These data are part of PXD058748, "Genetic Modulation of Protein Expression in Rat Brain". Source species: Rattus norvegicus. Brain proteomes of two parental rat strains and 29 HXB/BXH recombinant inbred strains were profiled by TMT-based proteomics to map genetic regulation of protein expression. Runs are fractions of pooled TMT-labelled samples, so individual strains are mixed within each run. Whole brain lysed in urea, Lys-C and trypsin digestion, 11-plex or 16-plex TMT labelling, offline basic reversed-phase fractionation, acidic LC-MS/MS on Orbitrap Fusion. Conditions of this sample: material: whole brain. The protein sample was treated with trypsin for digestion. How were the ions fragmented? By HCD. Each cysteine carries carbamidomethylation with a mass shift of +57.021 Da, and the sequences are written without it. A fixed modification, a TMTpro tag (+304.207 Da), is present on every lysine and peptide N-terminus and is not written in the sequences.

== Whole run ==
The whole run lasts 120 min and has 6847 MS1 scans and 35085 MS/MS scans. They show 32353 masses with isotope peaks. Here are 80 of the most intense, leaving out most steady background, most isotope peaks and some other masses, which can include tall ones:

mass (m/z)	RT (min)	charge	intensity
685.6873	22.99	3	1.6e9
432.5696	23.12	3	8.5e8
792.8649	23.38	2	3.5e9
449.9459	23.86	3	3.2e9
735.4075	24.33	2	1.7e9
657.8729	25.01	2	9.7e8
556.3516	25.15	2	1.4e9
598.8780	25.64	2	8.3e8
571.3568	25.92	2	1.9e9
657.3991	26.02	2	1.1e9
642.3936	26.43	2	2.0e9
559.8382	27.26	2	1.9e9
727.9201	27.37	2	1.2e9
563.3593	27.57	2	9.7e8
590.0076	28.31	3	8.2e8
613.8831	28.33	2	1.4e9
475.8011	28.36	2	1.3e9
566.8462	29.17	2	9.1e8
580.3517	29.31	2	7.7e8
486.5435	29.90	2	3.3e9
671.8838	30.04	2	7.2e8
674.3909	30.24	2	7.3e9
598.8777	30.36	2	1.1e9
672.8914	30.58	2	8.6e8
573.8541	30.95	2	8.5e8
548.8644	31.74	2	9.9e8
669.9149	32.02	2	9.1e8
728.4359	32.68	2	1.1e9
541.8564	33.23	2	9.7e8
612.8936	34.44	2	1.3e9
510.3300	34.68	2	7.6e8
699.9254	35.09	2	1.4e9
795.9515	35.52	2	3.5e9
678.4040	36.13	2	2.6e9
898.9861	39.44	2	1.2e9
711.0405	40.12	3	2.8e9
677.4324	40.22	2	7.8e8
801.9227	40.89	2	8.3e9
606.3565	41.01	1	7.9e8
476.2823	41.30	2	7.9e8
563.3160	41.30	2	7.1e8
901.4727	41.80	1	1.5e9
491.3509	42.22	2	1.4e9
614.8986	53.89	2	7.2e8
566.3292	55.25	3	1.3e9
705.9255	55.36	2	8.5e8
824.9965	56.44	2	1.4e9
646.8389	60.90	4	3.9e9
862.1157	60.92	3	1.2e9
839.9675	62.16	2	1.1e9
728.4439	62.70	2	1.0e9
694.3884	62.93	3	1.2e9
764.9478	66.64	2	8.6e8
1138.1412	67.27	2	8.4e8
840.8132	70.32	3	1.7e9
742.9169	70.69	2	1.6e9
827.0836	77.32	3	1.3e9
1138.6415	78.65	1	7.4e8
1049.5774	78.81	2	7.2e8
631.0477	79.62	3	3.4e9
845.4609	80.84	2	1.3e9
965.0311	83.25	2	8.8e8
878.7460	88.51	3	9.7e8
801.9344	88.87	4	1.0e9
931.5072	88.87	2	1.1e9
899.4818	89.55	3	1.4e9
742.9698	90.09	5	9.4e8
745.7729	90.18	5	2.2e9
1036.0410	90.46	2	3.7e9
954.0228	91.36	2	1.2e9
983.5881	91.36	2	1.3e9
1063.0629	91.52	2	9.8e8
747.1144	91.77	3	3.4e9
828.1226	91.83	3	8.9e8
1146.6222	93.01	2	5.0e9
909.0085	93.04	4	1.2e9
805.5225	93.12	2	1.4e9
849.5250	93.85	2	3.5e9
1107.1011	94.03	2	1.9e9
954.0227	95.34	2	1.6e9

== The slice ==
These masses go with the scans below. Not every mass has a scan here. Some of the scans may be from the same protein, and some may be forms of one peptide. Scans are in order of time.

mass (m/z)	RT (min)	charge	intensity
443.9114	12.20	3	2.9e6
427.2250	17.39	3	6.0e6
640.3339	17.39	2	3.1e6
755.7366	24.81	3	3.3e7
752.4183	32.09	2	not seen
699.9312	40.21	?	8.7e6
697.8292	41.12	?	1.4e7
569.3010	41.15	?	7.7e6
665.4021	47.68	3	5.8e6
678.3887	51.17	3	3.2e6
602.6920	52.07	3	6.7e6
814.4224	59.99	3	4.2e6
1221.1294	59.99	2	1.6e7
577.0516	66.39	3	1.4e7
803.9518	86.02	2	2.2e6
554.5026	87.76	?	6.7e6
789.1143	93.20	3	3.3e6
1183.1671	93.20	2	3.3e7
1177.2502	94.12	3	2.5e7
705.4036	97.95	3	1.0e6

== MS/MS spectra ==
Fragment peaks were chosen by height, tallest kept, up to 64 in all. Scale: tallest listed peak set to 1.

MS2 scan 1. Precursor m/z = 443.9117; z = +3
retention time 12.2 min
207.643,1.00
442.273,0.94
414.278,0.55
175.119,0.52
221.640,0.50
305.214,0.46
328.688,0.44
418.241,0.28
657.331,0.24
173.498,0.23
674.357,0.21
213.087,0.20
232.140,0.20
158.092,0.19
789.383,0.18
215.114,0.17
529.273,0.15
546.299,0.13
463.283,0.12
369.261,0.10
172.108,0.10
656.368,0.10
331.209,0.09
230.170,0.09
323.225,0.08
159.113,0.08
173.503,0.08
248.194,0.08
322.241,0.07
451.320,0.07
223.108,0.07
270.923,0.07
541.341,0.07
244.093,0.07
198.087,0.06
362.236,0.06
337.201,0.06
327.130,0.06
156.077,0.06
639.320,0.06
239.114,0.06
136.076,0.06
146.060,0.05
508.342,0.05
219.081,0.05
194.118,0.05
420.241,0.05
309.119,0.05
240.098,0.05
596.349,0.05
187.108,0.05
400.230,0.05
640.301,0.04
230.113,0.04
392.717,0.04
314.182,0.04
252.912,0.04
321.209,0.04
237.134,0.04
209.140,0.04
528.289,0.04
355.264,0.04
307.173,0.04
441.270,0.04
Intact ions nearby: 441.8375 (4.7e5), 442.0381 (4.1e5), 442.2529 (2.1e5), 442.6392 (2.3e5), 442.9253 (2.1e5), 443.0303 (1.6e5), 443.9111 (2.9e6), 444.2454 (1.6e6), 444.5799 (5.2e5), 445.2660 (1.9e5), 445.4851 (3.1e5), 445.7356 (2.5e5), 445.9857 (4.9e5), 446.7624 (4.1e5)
Labelled peaks: 158.092 is y1-NH3 | 159.113 is internal SV-CO | 175.119 is y1 | 187.108 is internal SV | 215.114 is y2-NH3 | 221.640 is b1^2 | 232.140 is y2 | 244.093 is internal DQ | 305.214 is intact tag | 314.182 is y3-NH3 | 328.688 is b3^2 | 331.209 is y3 | 392.717 is b4^2 | 400.230 is y4-H2O | 414.278 is a1 | 418.241 is y4 | 442.273 is b1 | 528.289 is y5-H2O | 529.273 is y5-NH3 | 541.341 is b2 | 546.299 is y5 | 656.368 is b3 | 657.331 is y6-NH3 | 674.357 is y6 | 789.383 is y7
Leading candidate: HVDQQSVGR, 99%
Protein: Ankyrin repeat domain 34B (Ankrd34b, D3ZKP1)

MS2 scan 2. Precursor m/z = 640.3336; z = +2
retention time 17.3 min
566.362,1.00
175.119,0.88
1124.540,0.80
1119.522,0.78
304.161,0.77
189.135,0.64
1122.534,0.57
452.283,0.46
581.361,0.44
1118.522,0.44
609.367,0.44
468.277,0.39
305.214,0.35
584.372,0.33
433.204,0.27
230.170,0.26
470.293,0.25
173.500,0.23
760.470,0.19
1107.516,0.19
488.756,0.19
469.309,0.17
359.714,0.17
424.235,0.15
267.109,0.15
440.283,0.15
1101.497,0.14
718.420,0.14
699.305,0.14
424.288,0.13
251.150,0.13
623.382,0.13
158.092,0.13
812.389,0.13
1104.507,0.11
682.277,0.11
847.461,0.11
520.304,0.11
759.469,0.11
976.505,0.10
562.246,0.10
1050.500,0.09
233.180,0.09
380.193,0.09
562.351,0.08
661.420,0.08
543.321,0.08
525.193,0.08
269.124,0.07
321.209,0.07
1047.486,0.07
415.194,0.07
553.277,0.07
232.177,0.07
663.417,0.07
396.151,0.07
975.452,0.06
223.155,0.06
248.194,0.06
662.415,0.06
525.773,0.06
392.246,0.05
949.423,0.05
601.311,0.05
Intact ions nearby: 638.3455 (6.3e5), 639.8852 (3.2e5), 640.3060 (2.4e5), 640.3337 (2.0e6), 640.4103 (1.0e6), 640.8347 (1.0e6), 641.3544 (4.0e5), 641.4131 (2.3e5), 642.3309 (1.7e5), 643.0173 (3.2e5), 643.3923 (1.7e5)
Labelled peaks: 158.092 is y1-NH3 | 175.119 is y1 | 304.161 is y2 | 305.214 is intact tag | 380.193 is internal LHE | 396.151 is internal HEE | 415.194 is y3-H2O | 424.235 is b4^2 | 433.204 is y3 | 440.283 is a1 | 468.277 is b1 | 488.756 is b5^2 | 525.193 is internal HEEE | 553.277 is b6^2 | 562.246 is y4 | 581.361 is b2 | 682.277 is y5-NH3 | 699.305 is y5 | 718.420 is b3 | 812.389 is y6 | 847.461 is b4 | 976.505 is b5
Leading candidate: YLHEEER, 99%
Protein: Enhancer trap locus 4 (Etl4, A0A8I6GEH8)

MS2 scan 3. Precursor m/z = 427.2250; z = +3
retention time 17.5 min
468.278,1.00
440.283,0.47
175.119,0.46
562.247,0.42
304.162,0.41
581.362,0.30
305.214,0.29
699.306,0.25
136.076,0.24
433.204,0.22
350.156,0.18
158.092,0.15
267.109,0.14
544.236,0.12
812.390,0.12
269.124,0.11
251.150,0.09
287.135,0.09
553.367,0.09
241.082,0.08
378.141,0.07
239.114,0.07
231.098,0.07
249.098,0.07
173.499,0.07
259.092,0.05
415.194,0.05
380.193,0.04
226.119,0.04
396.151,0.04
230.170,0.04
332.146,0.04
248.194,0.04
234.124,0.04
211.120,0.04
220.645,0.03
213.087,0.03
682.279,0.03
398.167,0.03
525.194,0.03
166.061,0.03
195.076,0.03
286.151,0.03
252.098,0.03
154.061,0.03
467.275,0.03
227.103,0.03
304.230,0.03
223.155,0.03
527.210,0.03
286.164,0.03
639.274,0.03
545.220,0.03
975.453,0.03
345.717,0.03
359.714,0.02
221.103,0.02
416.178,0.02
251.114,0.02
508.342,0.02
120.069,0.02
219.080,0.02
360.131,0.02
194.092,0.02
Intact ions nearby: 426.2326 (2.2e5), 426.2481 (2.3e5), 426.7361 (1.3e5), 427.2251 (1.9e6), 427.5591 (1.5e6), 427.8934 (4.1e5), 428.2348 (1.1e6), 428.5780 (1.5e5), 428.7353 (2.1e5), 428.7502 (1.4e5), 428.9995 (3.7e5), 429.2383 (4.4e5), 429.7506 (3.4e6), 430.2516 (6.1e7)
The same neutral mass as scan 2, in a different charge state and at about the same time. Recurring here: scan 2's b1, b2, y1, y2, y3, y4, y5 and y6.
Labelled peaks: 136.076 is immonium Y | 158.092 is y1-NH3 | 175.119 is y1 | 223.155 is internal LH-CO | 231.098 is internal EE-CO | 239.114 is internal HE-CO | 241.082 is internal EE-H2O | 249.098 is internal HE-H2O | 251.150 is internal LH | 259.092 is internal EE | 267.109 is internal HE | 286.151 is y2-H2O | 287.135 is y2-NH3 | 304.162 is y2 | 305.214 is intact tag | 350.156 is y5^2 | 359.714 is b3^2 | 378.141 is internal HEE-H2O | 380.193 is internal LHE | 396.151 is internal HEE | 415.194 is y3-H2O | 416.178 is y3-NH3 | 433.204 is y3 | 440.283 is a1 | 468.278 is b1 | 525.194 is internal HEEE | 544.236 is y4-H2O | 545.220 is y4-NH3 | 553.367 is a2 | 562.247 is y4 | 581.362 is b2 | 682.279 is y5-NH3 | 699.306 is y5 | 812.390 is y6
Leading candidate: YLHEEER, 99%
Protein: Enhancer trap locus 4 (Etl4, A0A8I6GEH8)

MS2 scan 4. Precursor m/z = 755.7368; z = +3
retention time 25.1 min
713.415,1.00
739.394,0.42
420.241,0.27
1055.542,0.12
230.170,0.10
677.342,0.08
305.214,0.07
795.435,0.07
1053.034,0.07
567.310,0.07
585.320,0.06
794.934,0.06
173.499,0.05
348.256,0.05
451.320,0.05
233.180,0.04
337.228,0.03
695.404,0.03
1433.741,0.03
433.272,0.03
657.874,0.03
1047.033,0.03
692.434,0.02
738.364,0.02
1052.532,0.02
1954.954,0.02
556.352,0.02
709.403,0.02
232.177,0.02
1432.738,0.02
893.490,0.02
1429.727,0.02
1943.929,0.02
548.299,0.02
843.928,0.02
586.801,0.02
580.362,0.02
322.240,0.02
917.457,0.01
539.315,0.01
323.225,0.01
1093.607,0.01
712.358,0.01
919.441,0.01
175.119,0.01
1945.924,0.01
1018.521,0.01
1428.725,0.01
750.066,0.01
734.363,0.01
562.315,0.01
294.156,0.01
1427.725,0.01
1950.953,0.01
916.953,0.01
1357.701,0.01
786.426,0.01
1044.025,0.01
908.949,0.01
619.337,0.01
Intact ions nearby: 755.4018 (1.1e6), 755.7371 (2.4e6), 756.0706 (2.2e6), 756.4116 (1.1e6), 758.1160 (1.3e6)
Labelled peaks: 305.214 is intact tag | 433.272 is b1 | 451.320 is y1 | 562.315 is b2 | 580.362 is y2 | 586.801 is b8^2 | 677.342 is b3 | 709.403 is y3 | 734.363 is b4 | 750.066 is precursor-NH3^3 | 786.426 is y12-NH3^2 | 794.934 is y12^2 | 795.435 is y12^2 M+1 | 843.928 is y13-NH3^2 | 919.441 is b6 | 1093.607 is y7
Leading candidate: QEDGQGPRPSSIEEK, 90%
Protein: Caskin-1 (Caskin1, Q8VHK2)

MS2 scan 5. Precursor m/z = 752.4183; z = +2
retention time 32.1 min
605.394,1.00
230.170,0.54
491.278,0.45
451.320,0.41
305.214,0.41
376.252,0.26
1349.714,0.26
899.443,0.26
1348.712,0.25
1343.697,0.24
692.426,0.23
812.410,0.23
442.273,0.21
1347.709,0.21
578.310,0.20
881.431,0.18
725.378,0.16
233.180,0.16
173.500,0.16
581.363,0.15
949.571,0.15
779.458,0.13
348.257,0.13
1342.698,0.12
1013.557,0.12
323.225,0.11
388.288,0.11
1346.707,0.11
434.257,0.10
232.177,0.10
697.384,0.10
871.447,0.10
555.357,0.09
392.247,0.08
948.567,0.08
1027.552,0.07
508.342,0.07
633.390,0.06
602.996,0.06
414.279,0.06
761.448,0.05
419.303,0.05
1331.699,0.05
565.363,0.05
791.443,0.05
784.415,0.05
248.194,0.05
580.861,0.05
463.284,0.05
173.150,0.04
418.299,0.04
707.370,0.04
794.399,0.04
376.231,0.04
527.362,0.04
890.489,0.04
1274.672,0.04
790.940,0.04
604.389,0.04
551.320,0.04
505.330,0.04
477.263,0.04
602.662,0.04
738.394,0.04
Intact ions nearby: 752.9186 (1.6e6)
Labelled peaks: 305.214 is intact tag | 348.257 is a1 | 376.252 is b1 | 451.320 is y1 | 463.284 is a2 | 491.278 is b2 | 508.342 is y2 | 578.310 is b3 | 605.394 is y3 | 692.426 is y4 | 697.384 is a4 | 707.370 is b4-H2O | 725.378 is b4 | 761.448 is y5-H2O | 779.458 is y5 | 784.415 is a5 | 794.399 is b5-H2O | 812.410 is b5 | 871.447 is a6 | 881.431 is b6-H2O | 899.443 is b6 | 1013.557 is y7
Leading candidate: ADSFSSPGK, 99%
Protein: Bridge-like lipid transfer protein family member 3A (Bltp3a, A0A8I5ZTR4)

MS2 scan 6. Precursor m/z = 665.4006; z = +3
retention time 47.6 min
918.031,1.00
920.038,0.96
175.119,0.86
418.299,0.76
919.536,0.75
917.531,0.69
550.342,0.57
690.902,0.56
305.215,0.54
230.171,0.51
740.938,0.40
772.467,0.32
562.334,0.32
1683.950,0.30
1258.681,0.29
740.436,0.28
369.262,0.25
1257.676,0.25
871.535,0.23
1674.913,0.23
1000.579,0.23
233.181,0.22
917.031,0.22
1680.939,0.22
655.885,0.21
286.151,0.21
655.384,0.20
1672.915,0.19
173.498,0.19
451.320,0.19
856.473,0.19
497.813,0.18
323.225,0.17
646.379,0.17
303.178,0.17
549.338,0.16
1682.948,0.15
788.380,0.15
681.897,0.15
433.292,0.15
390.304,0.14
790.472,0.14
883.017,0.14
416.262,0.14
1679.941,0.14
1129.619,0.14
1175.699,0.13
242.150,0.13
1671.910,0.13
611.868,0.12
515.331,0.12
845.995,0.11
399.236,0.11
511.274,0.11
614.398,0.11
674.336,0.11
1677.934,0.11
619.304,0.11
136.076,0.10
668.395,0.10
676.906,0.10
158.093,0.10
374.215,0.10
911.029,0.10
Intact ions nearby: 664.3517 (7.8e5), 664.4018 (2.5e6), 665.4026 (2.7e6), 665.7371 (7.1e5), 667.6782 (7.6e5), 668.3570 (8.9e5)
Labelled peaks: 158.093 is y1-NH3 | 175.119 is y1 | 286.151 is y2-NH3 | 303.178 is y2 | 305.215 is intact tag | 369.262 is b1^2 | 399.236 is y3-NH3 | 416.262 is y3 | 433.292 is b2^2 | 497.813 is b3^2 | 515.331 is y4 | 562.334 is b4^2 | 611.868 is b5^2 | 614.398 is y5 | 646.379 is b6-H2O^2 | 655.384 is b6^2 | 655.885 is b6^2 M+1 | 681.897 is b7-H2O^2 | 690.902 is b7^2 | 740.436 is b8^2 | 740.938 is b8^2 M+1 | 772.467 is y7 | 871.535 is y8 | 1000.579 is y9 | 1129.619 is y10 | 1257.676 is y11 | 1258.681 is y11 M+1
Leading candidate: KQEEVSAVVLQR, 99%
Protein: Sodium channel protein type 8 subunit alpha (Scn8a, O88420)

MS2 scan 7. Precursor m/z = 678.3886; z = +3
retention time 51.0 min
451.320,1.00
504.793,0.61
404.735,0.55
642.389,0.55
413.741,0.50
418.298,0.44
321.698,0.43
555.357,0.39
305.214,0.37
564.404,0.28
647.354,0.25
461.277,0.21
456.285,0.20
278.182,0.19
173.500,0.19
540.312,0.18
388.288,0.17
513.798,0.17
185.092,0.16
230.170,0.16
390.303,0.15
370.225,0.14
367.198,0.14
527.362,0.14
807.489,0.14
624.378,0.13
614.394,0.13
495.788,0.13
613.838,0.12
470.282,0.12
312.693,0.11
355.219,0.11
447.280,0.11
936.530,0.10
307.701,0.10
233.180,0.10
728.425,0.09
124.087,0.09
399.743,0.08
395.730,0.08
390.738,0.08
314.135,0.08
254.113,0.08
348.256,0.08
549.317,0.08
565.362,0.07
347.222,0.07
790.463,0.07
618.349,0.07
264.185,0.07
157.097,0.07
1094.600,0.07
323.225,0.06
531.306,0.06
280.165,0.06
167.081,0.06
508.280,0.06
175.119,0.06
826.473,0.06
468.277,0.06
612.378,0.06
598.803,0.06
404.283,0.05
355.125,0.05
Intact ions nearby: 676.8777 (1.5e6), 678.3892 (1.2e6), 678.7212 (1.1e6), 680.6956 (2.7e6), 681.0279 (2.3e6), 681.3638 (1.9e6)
Labelled peaks: 157.097 is internal SP-CO | 167.081 is internal SP-H2O | 185.092 is internal SP | 278.182 is b2^2 | 305.214 is intact tag | 312.693 is b3-H2O^2 | 321.698 is b3^2 | 370.225 is b4^2 | 390.303 is a1 | 404.735 is b5-H2O^2 | 413.741 is b5^2 | 418.298 is b1 | 451.320 is y1 | 461.277 is b6-H2O^2 | 470.282 is b6^2 | 504.793 is b7-H2O^2 | 513.798 is b7^2 | 527.362 is a2 | 540.312 is b8-H2O^2 | 549.317 is b8^2 | 555.357 is b2 | 564.404 is y2 | 613.838 is b9^2 | 614.394 is a3 | 624.378 is b3-H2O | 642.389 is b3 | 790.463 is y4-NH3 | 807.489 is y4 | 826.473 is b5 | 936.530 is y5 | 1094.600 is y7
Leading candidate: LHSPSLSAEENLK, 99%
Protein: 6-pyruvoyl tetrahydrobiopterin synthase (Pts, P27213)

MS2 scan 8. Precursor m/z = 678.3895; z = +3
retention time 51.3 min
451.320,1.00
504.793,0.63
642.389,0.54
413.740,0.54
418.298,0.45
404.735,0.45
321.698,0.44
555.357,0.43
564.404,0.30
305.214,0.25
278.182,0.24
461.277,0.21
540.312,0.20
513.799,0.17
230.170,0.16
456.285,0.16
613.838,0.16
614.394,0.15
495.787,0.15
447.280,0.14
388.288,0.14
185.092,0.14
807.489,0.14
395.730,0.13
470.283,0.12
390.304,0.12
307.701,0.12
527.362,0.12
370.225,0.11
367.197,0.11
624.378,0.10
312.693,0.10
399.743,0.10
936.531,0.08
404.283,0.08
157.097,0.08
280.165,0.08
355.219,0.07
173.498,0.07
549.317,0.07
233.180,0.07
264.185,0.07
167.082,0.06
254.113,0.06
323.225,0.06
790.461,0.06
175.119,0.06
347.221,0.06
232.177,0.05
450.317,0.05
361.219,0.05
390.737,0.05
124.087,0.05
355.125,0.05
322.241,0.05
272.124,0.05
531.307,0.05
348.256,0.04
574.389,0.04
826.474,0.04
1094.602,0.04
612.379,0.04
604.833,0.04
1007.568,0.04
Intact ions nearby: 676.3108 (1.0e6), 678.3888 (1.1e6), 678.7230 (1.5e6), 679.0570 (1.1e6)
The same precursor as scan 7 and at about the same time. Recurring here: that scan's b7^2, b8^2, b9^2, y1, y2, y4, y5 and y7.
Labelled peaks: 157.097 is internal SP-CO | 167.082 is internal SP-H2O | 185.092 is internal SP | 254.113 is internal SPS-H2O | 272.124 is internal SPS | 278.182 is b2^2 | 305.214 is intact tag | 312.693 is b3-H2O^2 | 321.698 is b3^2 | 361.219 is b4-H2O^2 | 370.225 is b4^2 | 390.304 is a1 | 404.735 is b5-H2O^2 | 413.740 is b5^2 | 418.298 is b1 | 451.320 is y1 | 461.277 is b6-H2O^2 | 470.283 is b6^2 | 504.793 is b7-H2O^2 | 513.799 is b7^2 | 527.362 is a2 | 540.312 is b8-H2O^2 | 549.317 is b8^2 | 555.357 is b2 | 564.404 is y2 | 604.833 is b9-H2O^2 | 613.838 is b9^2 | 614.394 is a3 | 624.378 is b3-H2O | 642.389 is b3 | 790.461 is y4-NH3 | 807.489 is y4 | 826.474 is b5 | 936.531 is y5 | 1007.568 is y6 | 1094.602 is y7
Leading candidate: LHSPSLSAEENLK, 99%
Protein: 6-pyruvoyl tetrahydrobiopterin synthase (Pts, P27213)

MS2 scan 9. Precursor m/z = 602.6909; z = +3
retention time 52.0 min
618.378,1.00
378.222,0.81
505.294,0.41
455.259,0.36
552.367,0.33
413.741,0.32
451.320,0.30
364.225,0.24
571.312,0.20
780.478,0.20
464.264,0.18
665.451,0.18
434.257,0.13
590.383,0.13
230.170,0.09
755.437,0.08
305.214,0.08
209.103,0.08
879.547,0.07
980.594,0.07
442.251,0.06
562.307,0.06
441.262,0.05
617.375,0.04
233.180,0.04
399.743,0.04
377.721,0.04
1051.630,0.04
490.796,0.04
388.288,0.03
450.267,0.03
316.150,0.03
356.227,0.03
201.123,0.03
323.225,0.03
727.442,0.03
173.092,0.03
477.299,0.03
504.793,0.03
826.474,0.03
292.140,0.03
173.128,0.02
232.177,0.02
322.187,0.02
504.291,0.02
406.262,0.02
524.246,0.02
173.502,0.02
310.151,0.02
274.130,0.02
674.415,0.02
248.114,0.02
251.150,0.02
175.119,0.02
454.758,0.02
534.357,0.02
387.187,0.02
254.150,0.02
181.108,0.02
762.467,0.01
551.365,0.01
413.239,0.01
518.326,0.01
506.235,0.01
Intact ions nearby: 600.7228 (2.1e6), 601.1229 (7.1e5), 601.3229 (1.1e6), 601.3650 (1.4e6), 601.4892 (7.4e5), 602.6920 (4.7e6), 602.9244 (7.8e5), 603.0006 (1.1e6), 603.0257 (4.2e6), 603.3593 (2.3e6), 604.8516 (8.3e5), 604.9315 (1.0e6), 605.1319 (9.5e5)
Labelled peaks: 173.092 is internal AT | 173.128 is internal TV-CO | 181.108 is internal HA-CO | 201.123 is internal TV | 209.103 is internal HA | 251.150 is internal LH | 292.140 is internal HAT-H2O | 305.214 is intact tag | 310.151 is internal HAT | 316.150 is internal TVD | 322.187 is internal ALH | 378.222 is b4^2 | 387.187 is internal ATVD | 406.262 is a1 | 413.741 is b5^2 | 434.257 is b1 | 451.320 is y1 | 455.259 is b6-H2O^2 | 464.264 is b6^2 | 477.299 is a2 | 490.796 is y6^2 | 504.793 is b7-H2O^2 | 505.294 is b2 | 534.357 is y2-H2O | 552.367 is y2 | 562.307 is b8-H2O^2 | 571.312 is b8^2 | 590.383 is a3 | 618.378 is b3 | 665.451 is y3 | 727.442 is a4 | 755.437 is b4 | 762.467 is y4-H2O | 780.478 is y4 | 826.474 is b5 | 879.547 is y5 | 980.594 is y6 | 1051.630 is y7
Leading candidate: EALHATVDLTK, 99%
Protein: Bridge-like lipid transfer protein family member 3A (Bltp3a, A0A8I5ZTR4)

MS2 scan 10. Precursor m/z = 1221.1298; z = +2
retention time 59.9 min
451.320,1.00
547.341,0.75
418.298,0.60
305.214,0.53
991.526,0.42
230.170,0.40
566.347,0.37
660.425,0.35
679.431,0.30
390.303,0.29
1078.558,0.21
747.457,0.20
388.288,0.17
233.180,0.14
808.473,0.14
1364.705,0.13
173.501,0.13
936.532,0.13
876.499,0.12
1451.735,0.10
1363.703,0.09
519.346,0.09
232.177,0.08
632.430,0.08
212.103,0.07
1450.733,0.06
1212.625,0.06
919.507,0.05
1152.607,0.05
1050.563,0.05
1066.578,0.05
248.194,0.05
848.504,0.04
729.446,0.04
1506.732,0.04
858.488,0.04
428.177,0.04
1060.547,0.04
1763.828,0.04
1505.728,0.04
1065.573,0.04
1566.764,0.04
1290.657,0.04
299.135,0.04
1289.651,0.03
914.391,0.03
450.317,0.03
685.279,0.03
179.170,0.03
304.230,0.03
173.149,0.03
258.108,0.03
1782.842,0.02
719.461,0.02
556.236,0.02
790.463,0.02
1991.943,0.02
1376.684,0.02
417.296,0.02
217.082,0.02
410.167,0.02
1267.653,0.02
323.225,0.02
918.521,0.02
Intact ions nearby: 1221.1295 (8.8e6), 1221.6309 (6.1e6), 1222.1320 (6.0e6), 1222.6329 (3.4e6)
Labelled peaks: 212.103 is internal PN | 217.082 is internal SE | 258.108 is internal EQ | 299.135 is internal SPN | 305.214 is intact tag | 390.303 is a1 | 418.298 is b1 | 428.177 is internal PNSE | 451.320 is y1 | 519.346 is a2 | 547.341 is b2 | 556.236 is internal PNSEQ | 566.347 is y2 | 632.430 is a3 | 660.425 is b3 | 679.431 is y3 | 685.279 is internal PNSEQE | 719.461 is a4 | 729.446 is b4-H2O | 747.457 is b4 | 790.463 is y4-H2O | 808.473 is y4 | 848.504 is a5 | 858.488 is b5-H2O | 876.499 is b5 | 918.521 is y5-H2O | 919.507 is y5-NH3 | 936.532 is y5 | 991.526 is b6 | 1050.563 is a7 | 1060.547 is b7-H2O | 1065.573 is y6 | 1066.578 is y6 M+1 | 1078.558 is b7 | 1152.607 is y7 | 1212.625 is precursor-NH3^2 | 1289.651 is b9 | 1290.657 is b9 M+1 | 1363.703 is y9 | 1364.705 is y9 M+1 | 1376.684 is b10 | 1450.733 is y10 | 1451.735 is y10 M+1 | 1505.728 is b11 | 1506.732 is b11 M+1 | 1763.828 is y13-H2O
Leading candidate: LELSEDSPNSEQELDK, 99%
Protein: Enhancer trap locus 4 (Etl4, A0A8I6GEH8)

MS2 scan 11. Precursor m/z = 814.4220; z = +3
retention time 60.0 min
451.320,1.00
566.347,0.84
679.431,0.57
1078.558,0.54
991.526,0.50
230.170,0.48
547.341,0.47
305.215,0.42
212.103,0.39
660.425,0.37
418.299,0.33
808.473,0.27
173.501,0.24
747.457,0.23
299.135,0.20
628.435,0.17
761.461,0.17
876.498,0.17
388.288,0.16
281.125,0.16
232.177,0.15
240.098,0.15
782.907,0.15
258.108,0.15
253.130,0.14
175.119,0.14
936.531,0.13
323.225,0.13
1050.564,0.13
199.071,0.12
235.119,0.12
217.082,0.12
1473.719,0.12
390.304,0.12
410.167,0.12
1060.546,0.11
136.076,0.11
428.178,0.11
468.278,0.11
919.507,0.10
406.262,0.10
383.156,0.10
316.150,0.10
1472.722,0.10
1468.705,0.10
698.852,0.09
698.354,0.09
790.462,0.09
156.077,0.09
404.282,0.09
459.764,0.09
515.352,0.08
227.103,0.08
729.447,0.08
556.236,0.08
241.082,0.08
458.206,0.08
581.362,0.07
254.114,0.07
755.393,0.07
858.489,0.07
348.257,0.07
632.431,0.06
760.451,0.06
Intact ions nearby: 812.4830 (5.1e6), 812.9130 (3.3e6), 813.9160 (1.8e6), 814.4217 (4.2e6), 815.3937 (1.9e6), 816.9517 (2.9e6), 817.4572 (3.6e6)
Same neutral mass as scan 10, at another charge and at about the same time. Shared peaks include scan 10's b5, b6, b7, y1, y2, y3, y4 and y5.
Labelled peaks: 199.071 is internal SE-H2O | 212.103 is internal PN | 217.082 is internal SE | 240.098 is internal EQ-H2O | 258.108 is internal EQ | 281.125 is internal SPN-H2O | 299.135 is internal SPN | 305.215 is intact tag | 390.304 is a1 | 418.299 is b1 | 428.178 is internal PNSE | 451.320 is y1 | 459.764 is y5-H2O^2 | 547.341 is b2 | 556.236 is internal PNSEQ | 566.347 is y2 | 632.431 is a3 | 660.425 is b3 | 679.431 is y3 | 729.447 is b4-H2O | 747.457 is b4 | 790.462 is y4-H2O | 808.473 is y4 | 858.489 is b5-H2O | 876.498 is b5 | 919.507 is y5-NH3 | 936.531 is y5 | 991.526 is b6 | 1050.564 is a7 | 1060.546 is b7-H2O | 1078.558 is b7
Leading candidate: LELSEDSPNSEQELDK, 99%
Protein: Enhancer trap locus 4 (Etl4, A0A8I6GEH8)

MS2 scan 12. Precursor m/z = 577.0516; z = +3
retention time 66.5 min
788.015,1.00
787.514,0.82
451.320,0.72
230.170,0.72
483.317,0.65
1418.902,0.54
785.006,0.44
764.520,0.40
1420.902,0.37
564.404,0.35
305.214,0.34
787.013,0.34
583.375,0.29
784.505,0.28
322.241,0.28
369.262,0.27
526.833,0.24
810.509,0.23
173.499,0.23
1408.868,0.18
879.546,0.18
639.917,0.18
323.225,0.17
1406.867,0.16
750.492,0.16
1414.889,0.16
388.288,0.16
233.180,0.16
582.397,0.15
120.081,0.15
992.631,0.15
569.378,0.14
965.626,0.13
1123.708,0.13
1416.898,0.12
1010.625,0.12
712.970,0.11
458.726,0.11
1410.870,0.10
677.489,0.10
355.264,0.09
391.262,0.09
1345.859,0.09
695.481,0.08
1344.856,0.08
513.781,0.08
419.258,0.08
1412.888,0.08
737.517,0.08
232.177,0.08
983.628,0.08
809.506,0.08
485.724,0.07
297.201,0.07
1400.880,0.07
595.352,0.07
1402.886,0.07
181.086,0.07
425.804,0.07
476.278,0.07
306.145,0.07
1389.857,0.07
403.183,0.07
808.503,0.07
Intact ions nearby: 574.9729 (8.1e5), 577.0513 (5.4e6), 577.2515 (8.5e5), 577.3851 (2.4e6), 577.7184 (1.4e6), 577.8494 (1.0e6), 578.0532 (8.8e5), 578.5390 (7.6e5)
Labelled peaks: 305.214 is intact tag | 369.262 is b1^2 | 425.804 is b2^2 | 451.320 is y1 | 483.317 is b3^2 | 526.833 is b4^2 | 564.404 is y2 | 583.375 is b5^2 | 639.917 is b6^2 | 677.489 is y3 | 737.517 is b1 | 764.520 is y4 | 879.546 is y5 | 965.626 is b3 | 992.631 is y6
Leading candidate: KLDSLLK, 45%; or KLDSLIK, 30%; or KIDSLLK, 20%
Protein: Enhancer trap locus 4 (Etl4, A0A8I6GEH8)

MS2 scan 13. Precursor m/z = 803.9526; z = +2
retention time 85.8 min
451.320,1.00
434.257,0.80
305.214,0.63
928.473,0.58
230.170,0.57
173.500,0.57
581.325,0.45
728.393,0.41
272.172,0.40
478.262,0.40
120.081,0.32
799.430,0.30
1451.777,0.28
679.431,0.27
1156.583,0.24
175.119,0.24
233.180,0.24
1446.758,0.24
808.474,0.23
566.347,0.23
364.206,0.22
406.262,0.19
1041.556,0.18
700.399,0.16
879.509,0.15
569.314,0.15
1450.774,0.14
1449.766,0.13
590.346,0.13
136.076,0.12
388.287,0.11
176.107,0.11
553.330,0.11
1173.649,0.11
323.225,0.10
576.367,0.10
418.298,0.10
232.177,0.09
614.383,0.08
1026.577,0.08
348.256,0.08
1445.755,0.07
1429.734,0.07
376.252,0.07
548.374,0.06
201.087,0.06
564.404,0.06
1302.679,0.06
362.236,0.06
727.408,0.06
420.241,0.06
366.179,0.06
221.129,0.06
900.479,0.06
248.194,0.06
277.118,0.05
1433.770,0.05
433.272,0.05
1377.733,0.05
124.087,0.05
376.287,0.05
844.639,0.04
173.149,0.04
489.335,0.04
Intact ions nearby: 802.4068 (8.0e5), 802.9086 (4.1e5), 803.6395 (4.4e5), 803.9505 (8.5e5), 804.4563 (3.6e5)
Labelled peaks: 120.081 is immonium F | 201.087 is internal AE | 305.214 is intact tag | 366.179 is internal FFA | 406.262 is a1 | 434.257 is b1 | 451.320 is y1 | 553.330 is a2 | 566.347 is y2 | 581.325 is b2 | 679.431 is y3 | 700.399 is a3 | 728.393 is b3 | 799.430 is b4 | 808.474 is y4 | 879.509 is y5 | 900.479 is a5 | 928.473 is b5 | 1026.577 is y6 | 1041.556 is b6 | 1156.583 is b7 | 1173.649 is y7
Leading candidate: EFFAELDK, 99%
Protein: ALF transcription elongation factor 4 (Aff4, A0A8I6GGV9)

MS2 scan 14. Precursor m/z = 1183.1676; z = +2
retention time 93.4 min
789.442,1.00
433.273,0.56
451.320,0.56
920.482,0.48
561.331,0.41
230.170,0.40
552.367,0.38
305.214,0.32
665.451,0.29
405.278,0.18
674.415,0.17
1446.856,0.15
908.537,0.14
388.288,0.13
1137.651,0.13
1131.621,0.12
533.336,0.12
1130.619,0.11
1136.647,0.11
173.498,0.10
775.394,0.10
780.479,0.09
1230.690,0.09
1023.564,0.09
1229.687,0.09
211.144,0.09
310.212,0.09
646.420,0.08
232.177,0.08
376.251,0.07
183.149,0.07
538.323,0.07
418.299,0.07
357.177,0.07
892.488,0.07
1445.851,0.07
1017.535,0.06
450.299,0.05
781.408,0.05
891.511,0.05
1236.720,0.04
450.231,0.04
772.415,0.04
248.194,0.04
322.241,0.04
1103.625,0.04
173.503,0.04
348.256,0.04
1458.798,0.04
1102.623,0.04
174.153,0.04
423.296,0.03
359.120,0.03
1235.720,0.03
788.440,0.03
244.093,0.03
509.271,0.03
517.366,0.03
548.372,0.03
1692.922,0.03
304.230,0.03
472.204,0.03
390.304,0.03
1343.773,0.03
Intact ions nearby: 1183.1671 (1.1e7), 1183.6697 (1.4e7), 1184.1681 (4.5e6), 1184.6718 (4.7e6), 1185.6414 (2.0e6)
Labelled peaks: 183.149 is internal PL-CO | 211.144 is internal PL | 244.093 is internal DQ | 305.214 is intact tag | 310.212 is internal PLV | 357.177 is internal QLD | 359.120 is internal DQD | 405.278 is a1 | 423.296 is internal PLVL | 433.273 is b1 | 451.320 is y1 | 472.204 is internal LDQD | 533.336 is a2 | 538.323 is internal PLVLD | 552.367 is y2 | 561.331 is b2 | 646.420 is a3 | 665.451 is y3 | 674.415 is b3 | 772.415 is b4-NH3 | 780.479 is y4 | 789.442 is b4 | 891.511 is y5-NH3 | 892.488 is a5 | 908.537 is y5 | 920.482 is b5 | 1017.535 is b6 | 1023.564 is y6 | 1102.623 is a7 | 1103.625 is a7 M+1 | 1130.619 is b7 | 1131.621 is b7 M+1 | 1136.647 is y7 | 1137.651 is y7 M+1 | 1229.687 is b8 | 1230.690 is b8 M+1 | 1235.720 is y8 | 1236.720 is y8 M+1 | 1445.851 is y10
Leading candidate: QQLDMPLVLDQDLTK, 99%
Protein: Olfactory marker protein (Omp, P08523)

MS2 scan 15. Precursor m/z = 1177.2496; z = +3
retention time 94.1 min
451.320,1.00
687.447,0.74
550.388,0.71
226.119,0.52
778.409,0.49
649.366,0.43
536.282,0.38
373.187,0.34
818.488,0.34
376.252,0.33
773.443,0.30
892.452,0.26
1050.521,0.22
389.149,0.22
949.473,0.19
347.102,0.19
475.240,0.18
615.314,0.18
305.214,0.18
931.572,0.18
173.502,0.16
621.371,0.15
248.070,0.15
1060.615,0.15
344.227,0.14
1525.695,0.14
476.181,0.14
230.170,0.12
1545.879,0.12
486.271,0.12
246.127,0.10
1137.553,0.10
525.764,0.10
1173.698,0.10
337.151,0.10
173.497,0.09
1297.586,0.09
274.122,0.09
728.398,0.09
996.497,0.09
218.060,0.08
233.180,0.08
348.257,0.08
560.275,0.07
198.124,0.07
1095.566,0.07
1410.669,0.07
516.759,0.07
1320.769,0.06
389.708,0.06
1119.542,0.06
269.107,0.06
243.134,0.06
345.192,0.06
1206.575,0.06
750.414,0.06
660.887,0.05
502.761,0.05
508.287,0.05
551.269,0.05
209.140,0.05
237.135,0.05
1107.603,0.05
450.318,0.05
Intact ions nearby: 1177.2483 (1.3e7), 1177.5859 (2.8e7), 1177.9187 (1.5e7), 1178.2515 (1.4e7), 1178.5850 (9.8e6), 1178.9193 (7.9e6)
Labelled peaks: 198.124 is internal PQ-CO | 209.140 is internal HV-CO | 218.060 is internal CG | 226.119 is internal PQ | 237.135 is internal HV | 243.134 is internal IE | 246.127 is internal CI-CO | 248.070 is internal SC | 269.107 is internal MH | 274.122 is internal CI | 305.214 is intact tag | 344.227 is y3^2 | 347.102 is internal CGE | 348.257 is a1 | 373.187 is internal PQF | 376.252 is b1 | 389.149 is internal CID | 451.320 is y1 | 476.181 is internal SCID | 486.271 is internal PQFL | 508.287 is a2 | 536.282 is b2 | 550.388 is y2 | 615.314 is internal PQFLE | 621.371 is a3 | 649.366 is b3 | 660.887 is y8^2 | 687.447 is y3 | 728.398 is internal PQFLEL | 750.414 is a4 | 773.443 is y10^2 | 778.409 is b4 | 818.488 is y4 | 892.452 is b5 | 931.572 is y5 | 949.473 is b6 | 1050.521 is b7 | 1060.615 is y6 | 1119.542 is b8-H2O | 1137.553 is b8 | 1173.698 is y7 | 1297.586 is b9 | 1320.769 is y8 | 1410.669 is b10 | 1525.695 is b11 | 1545.879 is y10
Leading candidate: ACIENGTSCIDICGEPQFLELMHVK, 99%
Protein: Saccharopine dehydrogenase-like oxidoreductase (Sccpdh, Q6AY30)

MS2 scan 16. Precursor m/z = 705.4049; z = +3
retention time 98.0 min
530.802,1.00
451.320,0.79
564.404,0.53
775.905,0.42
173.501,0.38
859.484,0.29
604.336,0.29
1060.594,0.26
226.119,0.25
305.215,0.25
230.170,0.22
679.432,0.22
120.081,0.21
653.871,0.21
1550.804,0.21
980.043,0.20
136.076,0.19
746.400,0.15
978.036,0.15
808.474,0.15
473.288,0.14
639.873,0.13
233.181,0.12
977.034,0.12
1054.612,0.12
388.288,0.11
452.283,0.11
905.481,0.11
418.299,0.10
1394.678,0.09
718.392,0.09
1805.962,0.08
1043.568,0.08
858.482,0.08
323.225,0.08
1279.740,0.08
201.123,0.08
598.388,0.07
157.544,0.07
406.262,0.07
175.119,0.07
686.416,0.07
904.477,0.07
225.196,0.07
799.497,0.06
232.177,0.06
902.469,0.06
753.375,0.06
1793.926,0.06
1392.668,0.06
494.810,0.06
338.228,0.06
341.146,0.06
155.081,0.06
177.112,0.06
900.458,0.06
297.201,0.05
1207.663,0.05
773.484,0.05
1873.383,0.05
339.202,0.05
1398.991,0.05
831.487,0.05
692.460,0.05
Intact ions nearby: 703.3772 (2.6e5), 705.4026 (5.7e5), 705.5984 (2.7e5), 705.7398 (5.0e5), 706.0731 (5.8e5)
Labelled peaks: 120.081 is immonium F | 305.215 is intact tag | 418.299 is b1 | 451.320 is y1 | 473.288 is b5^2 | 530.802 is b6^2 | 564.404 is y2 | 604.336 is b7^2 | 653.871 is b8^2 | 679.432 is y3 | 686.416 is b3-NH3 | 718.392 is b9^2 | 775.905 is b10^2 | 799.497 is b4-NH3 | 808.474 is y4 | 1043.568 is b6-NH3 | 1054.612 is y6 | 1060.594 is b6 | 1207.663 is b7 | 1550.804 is b10
Leading candidate: LRELEDFVEDLK, 99%
Protein: Enhancer trap locus 4 (Etl4, A0A8I6GEH8)

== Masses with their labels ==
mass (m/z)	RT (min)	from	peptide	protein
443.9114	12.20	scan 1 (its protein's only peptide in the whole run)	HVDQQSVGR	Ankrd34b (rests on one peptide)
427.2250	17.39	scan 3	YLHEEER	Etl4
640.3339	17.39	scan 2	YLHEEER	Etl4
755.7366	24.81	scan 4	QEDGQGPRPSSIEEK	Caskin1
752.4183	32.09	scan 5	ADSFSSPGK	Bltp3a
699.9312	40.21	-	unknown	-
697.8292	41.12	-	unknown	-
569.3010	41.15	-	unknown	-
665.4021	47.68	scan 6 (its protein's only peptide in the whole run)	KQEEVSAVVLQR	Scn8a (rests on one peptide)
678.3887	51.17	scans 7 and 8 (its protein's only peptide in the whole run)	LHSPSLSAEENLK	Pts (rests on one peptide)
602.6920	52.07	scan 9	EALHATVDLTK	Bltp3a
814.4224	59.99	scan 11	LELSEDSPNSEQELDK	Etl4
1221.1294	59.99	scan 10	LELSEDSPNSEQELDK	Etl4
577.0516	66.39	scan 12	KLDSLLK (I or L uncertain)	Etl4
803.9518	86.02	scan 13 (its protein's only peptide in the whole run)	EFFAELDK	Aff4 (rests on one peptide)
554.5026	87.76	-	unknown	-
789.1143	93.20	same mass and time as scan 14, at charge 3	QQLDMPLVLDQDLTK	Omp
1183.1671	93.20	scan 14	QQLDMPLVLDQDLTK	Omp
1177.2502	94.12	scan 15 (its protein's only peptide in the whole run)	ACIENGTSCIDICGEPQFLELMHVK	Sccpdh (rests on one peptide)
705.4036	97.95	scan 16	LRELEDFVEDLK	Etl4

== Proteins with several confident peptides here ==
- Scans 2, 3, 10, 11, 12 and 16: 4 peptides of Enhancer trap locus 4 (Etl4, A0A8I6GEH8). These scans cover residues 766-772, 777-788, 851-857 and 1079-1094 of its 1992 residues.
- Scans 5 and 9: 2 peptides of Bridge-like lipid transfer protein family member 3A (Bltp3a, A0A8I5ZTR4). These scans cover residues 428-436 and 1025-1035 of its 1447 residues.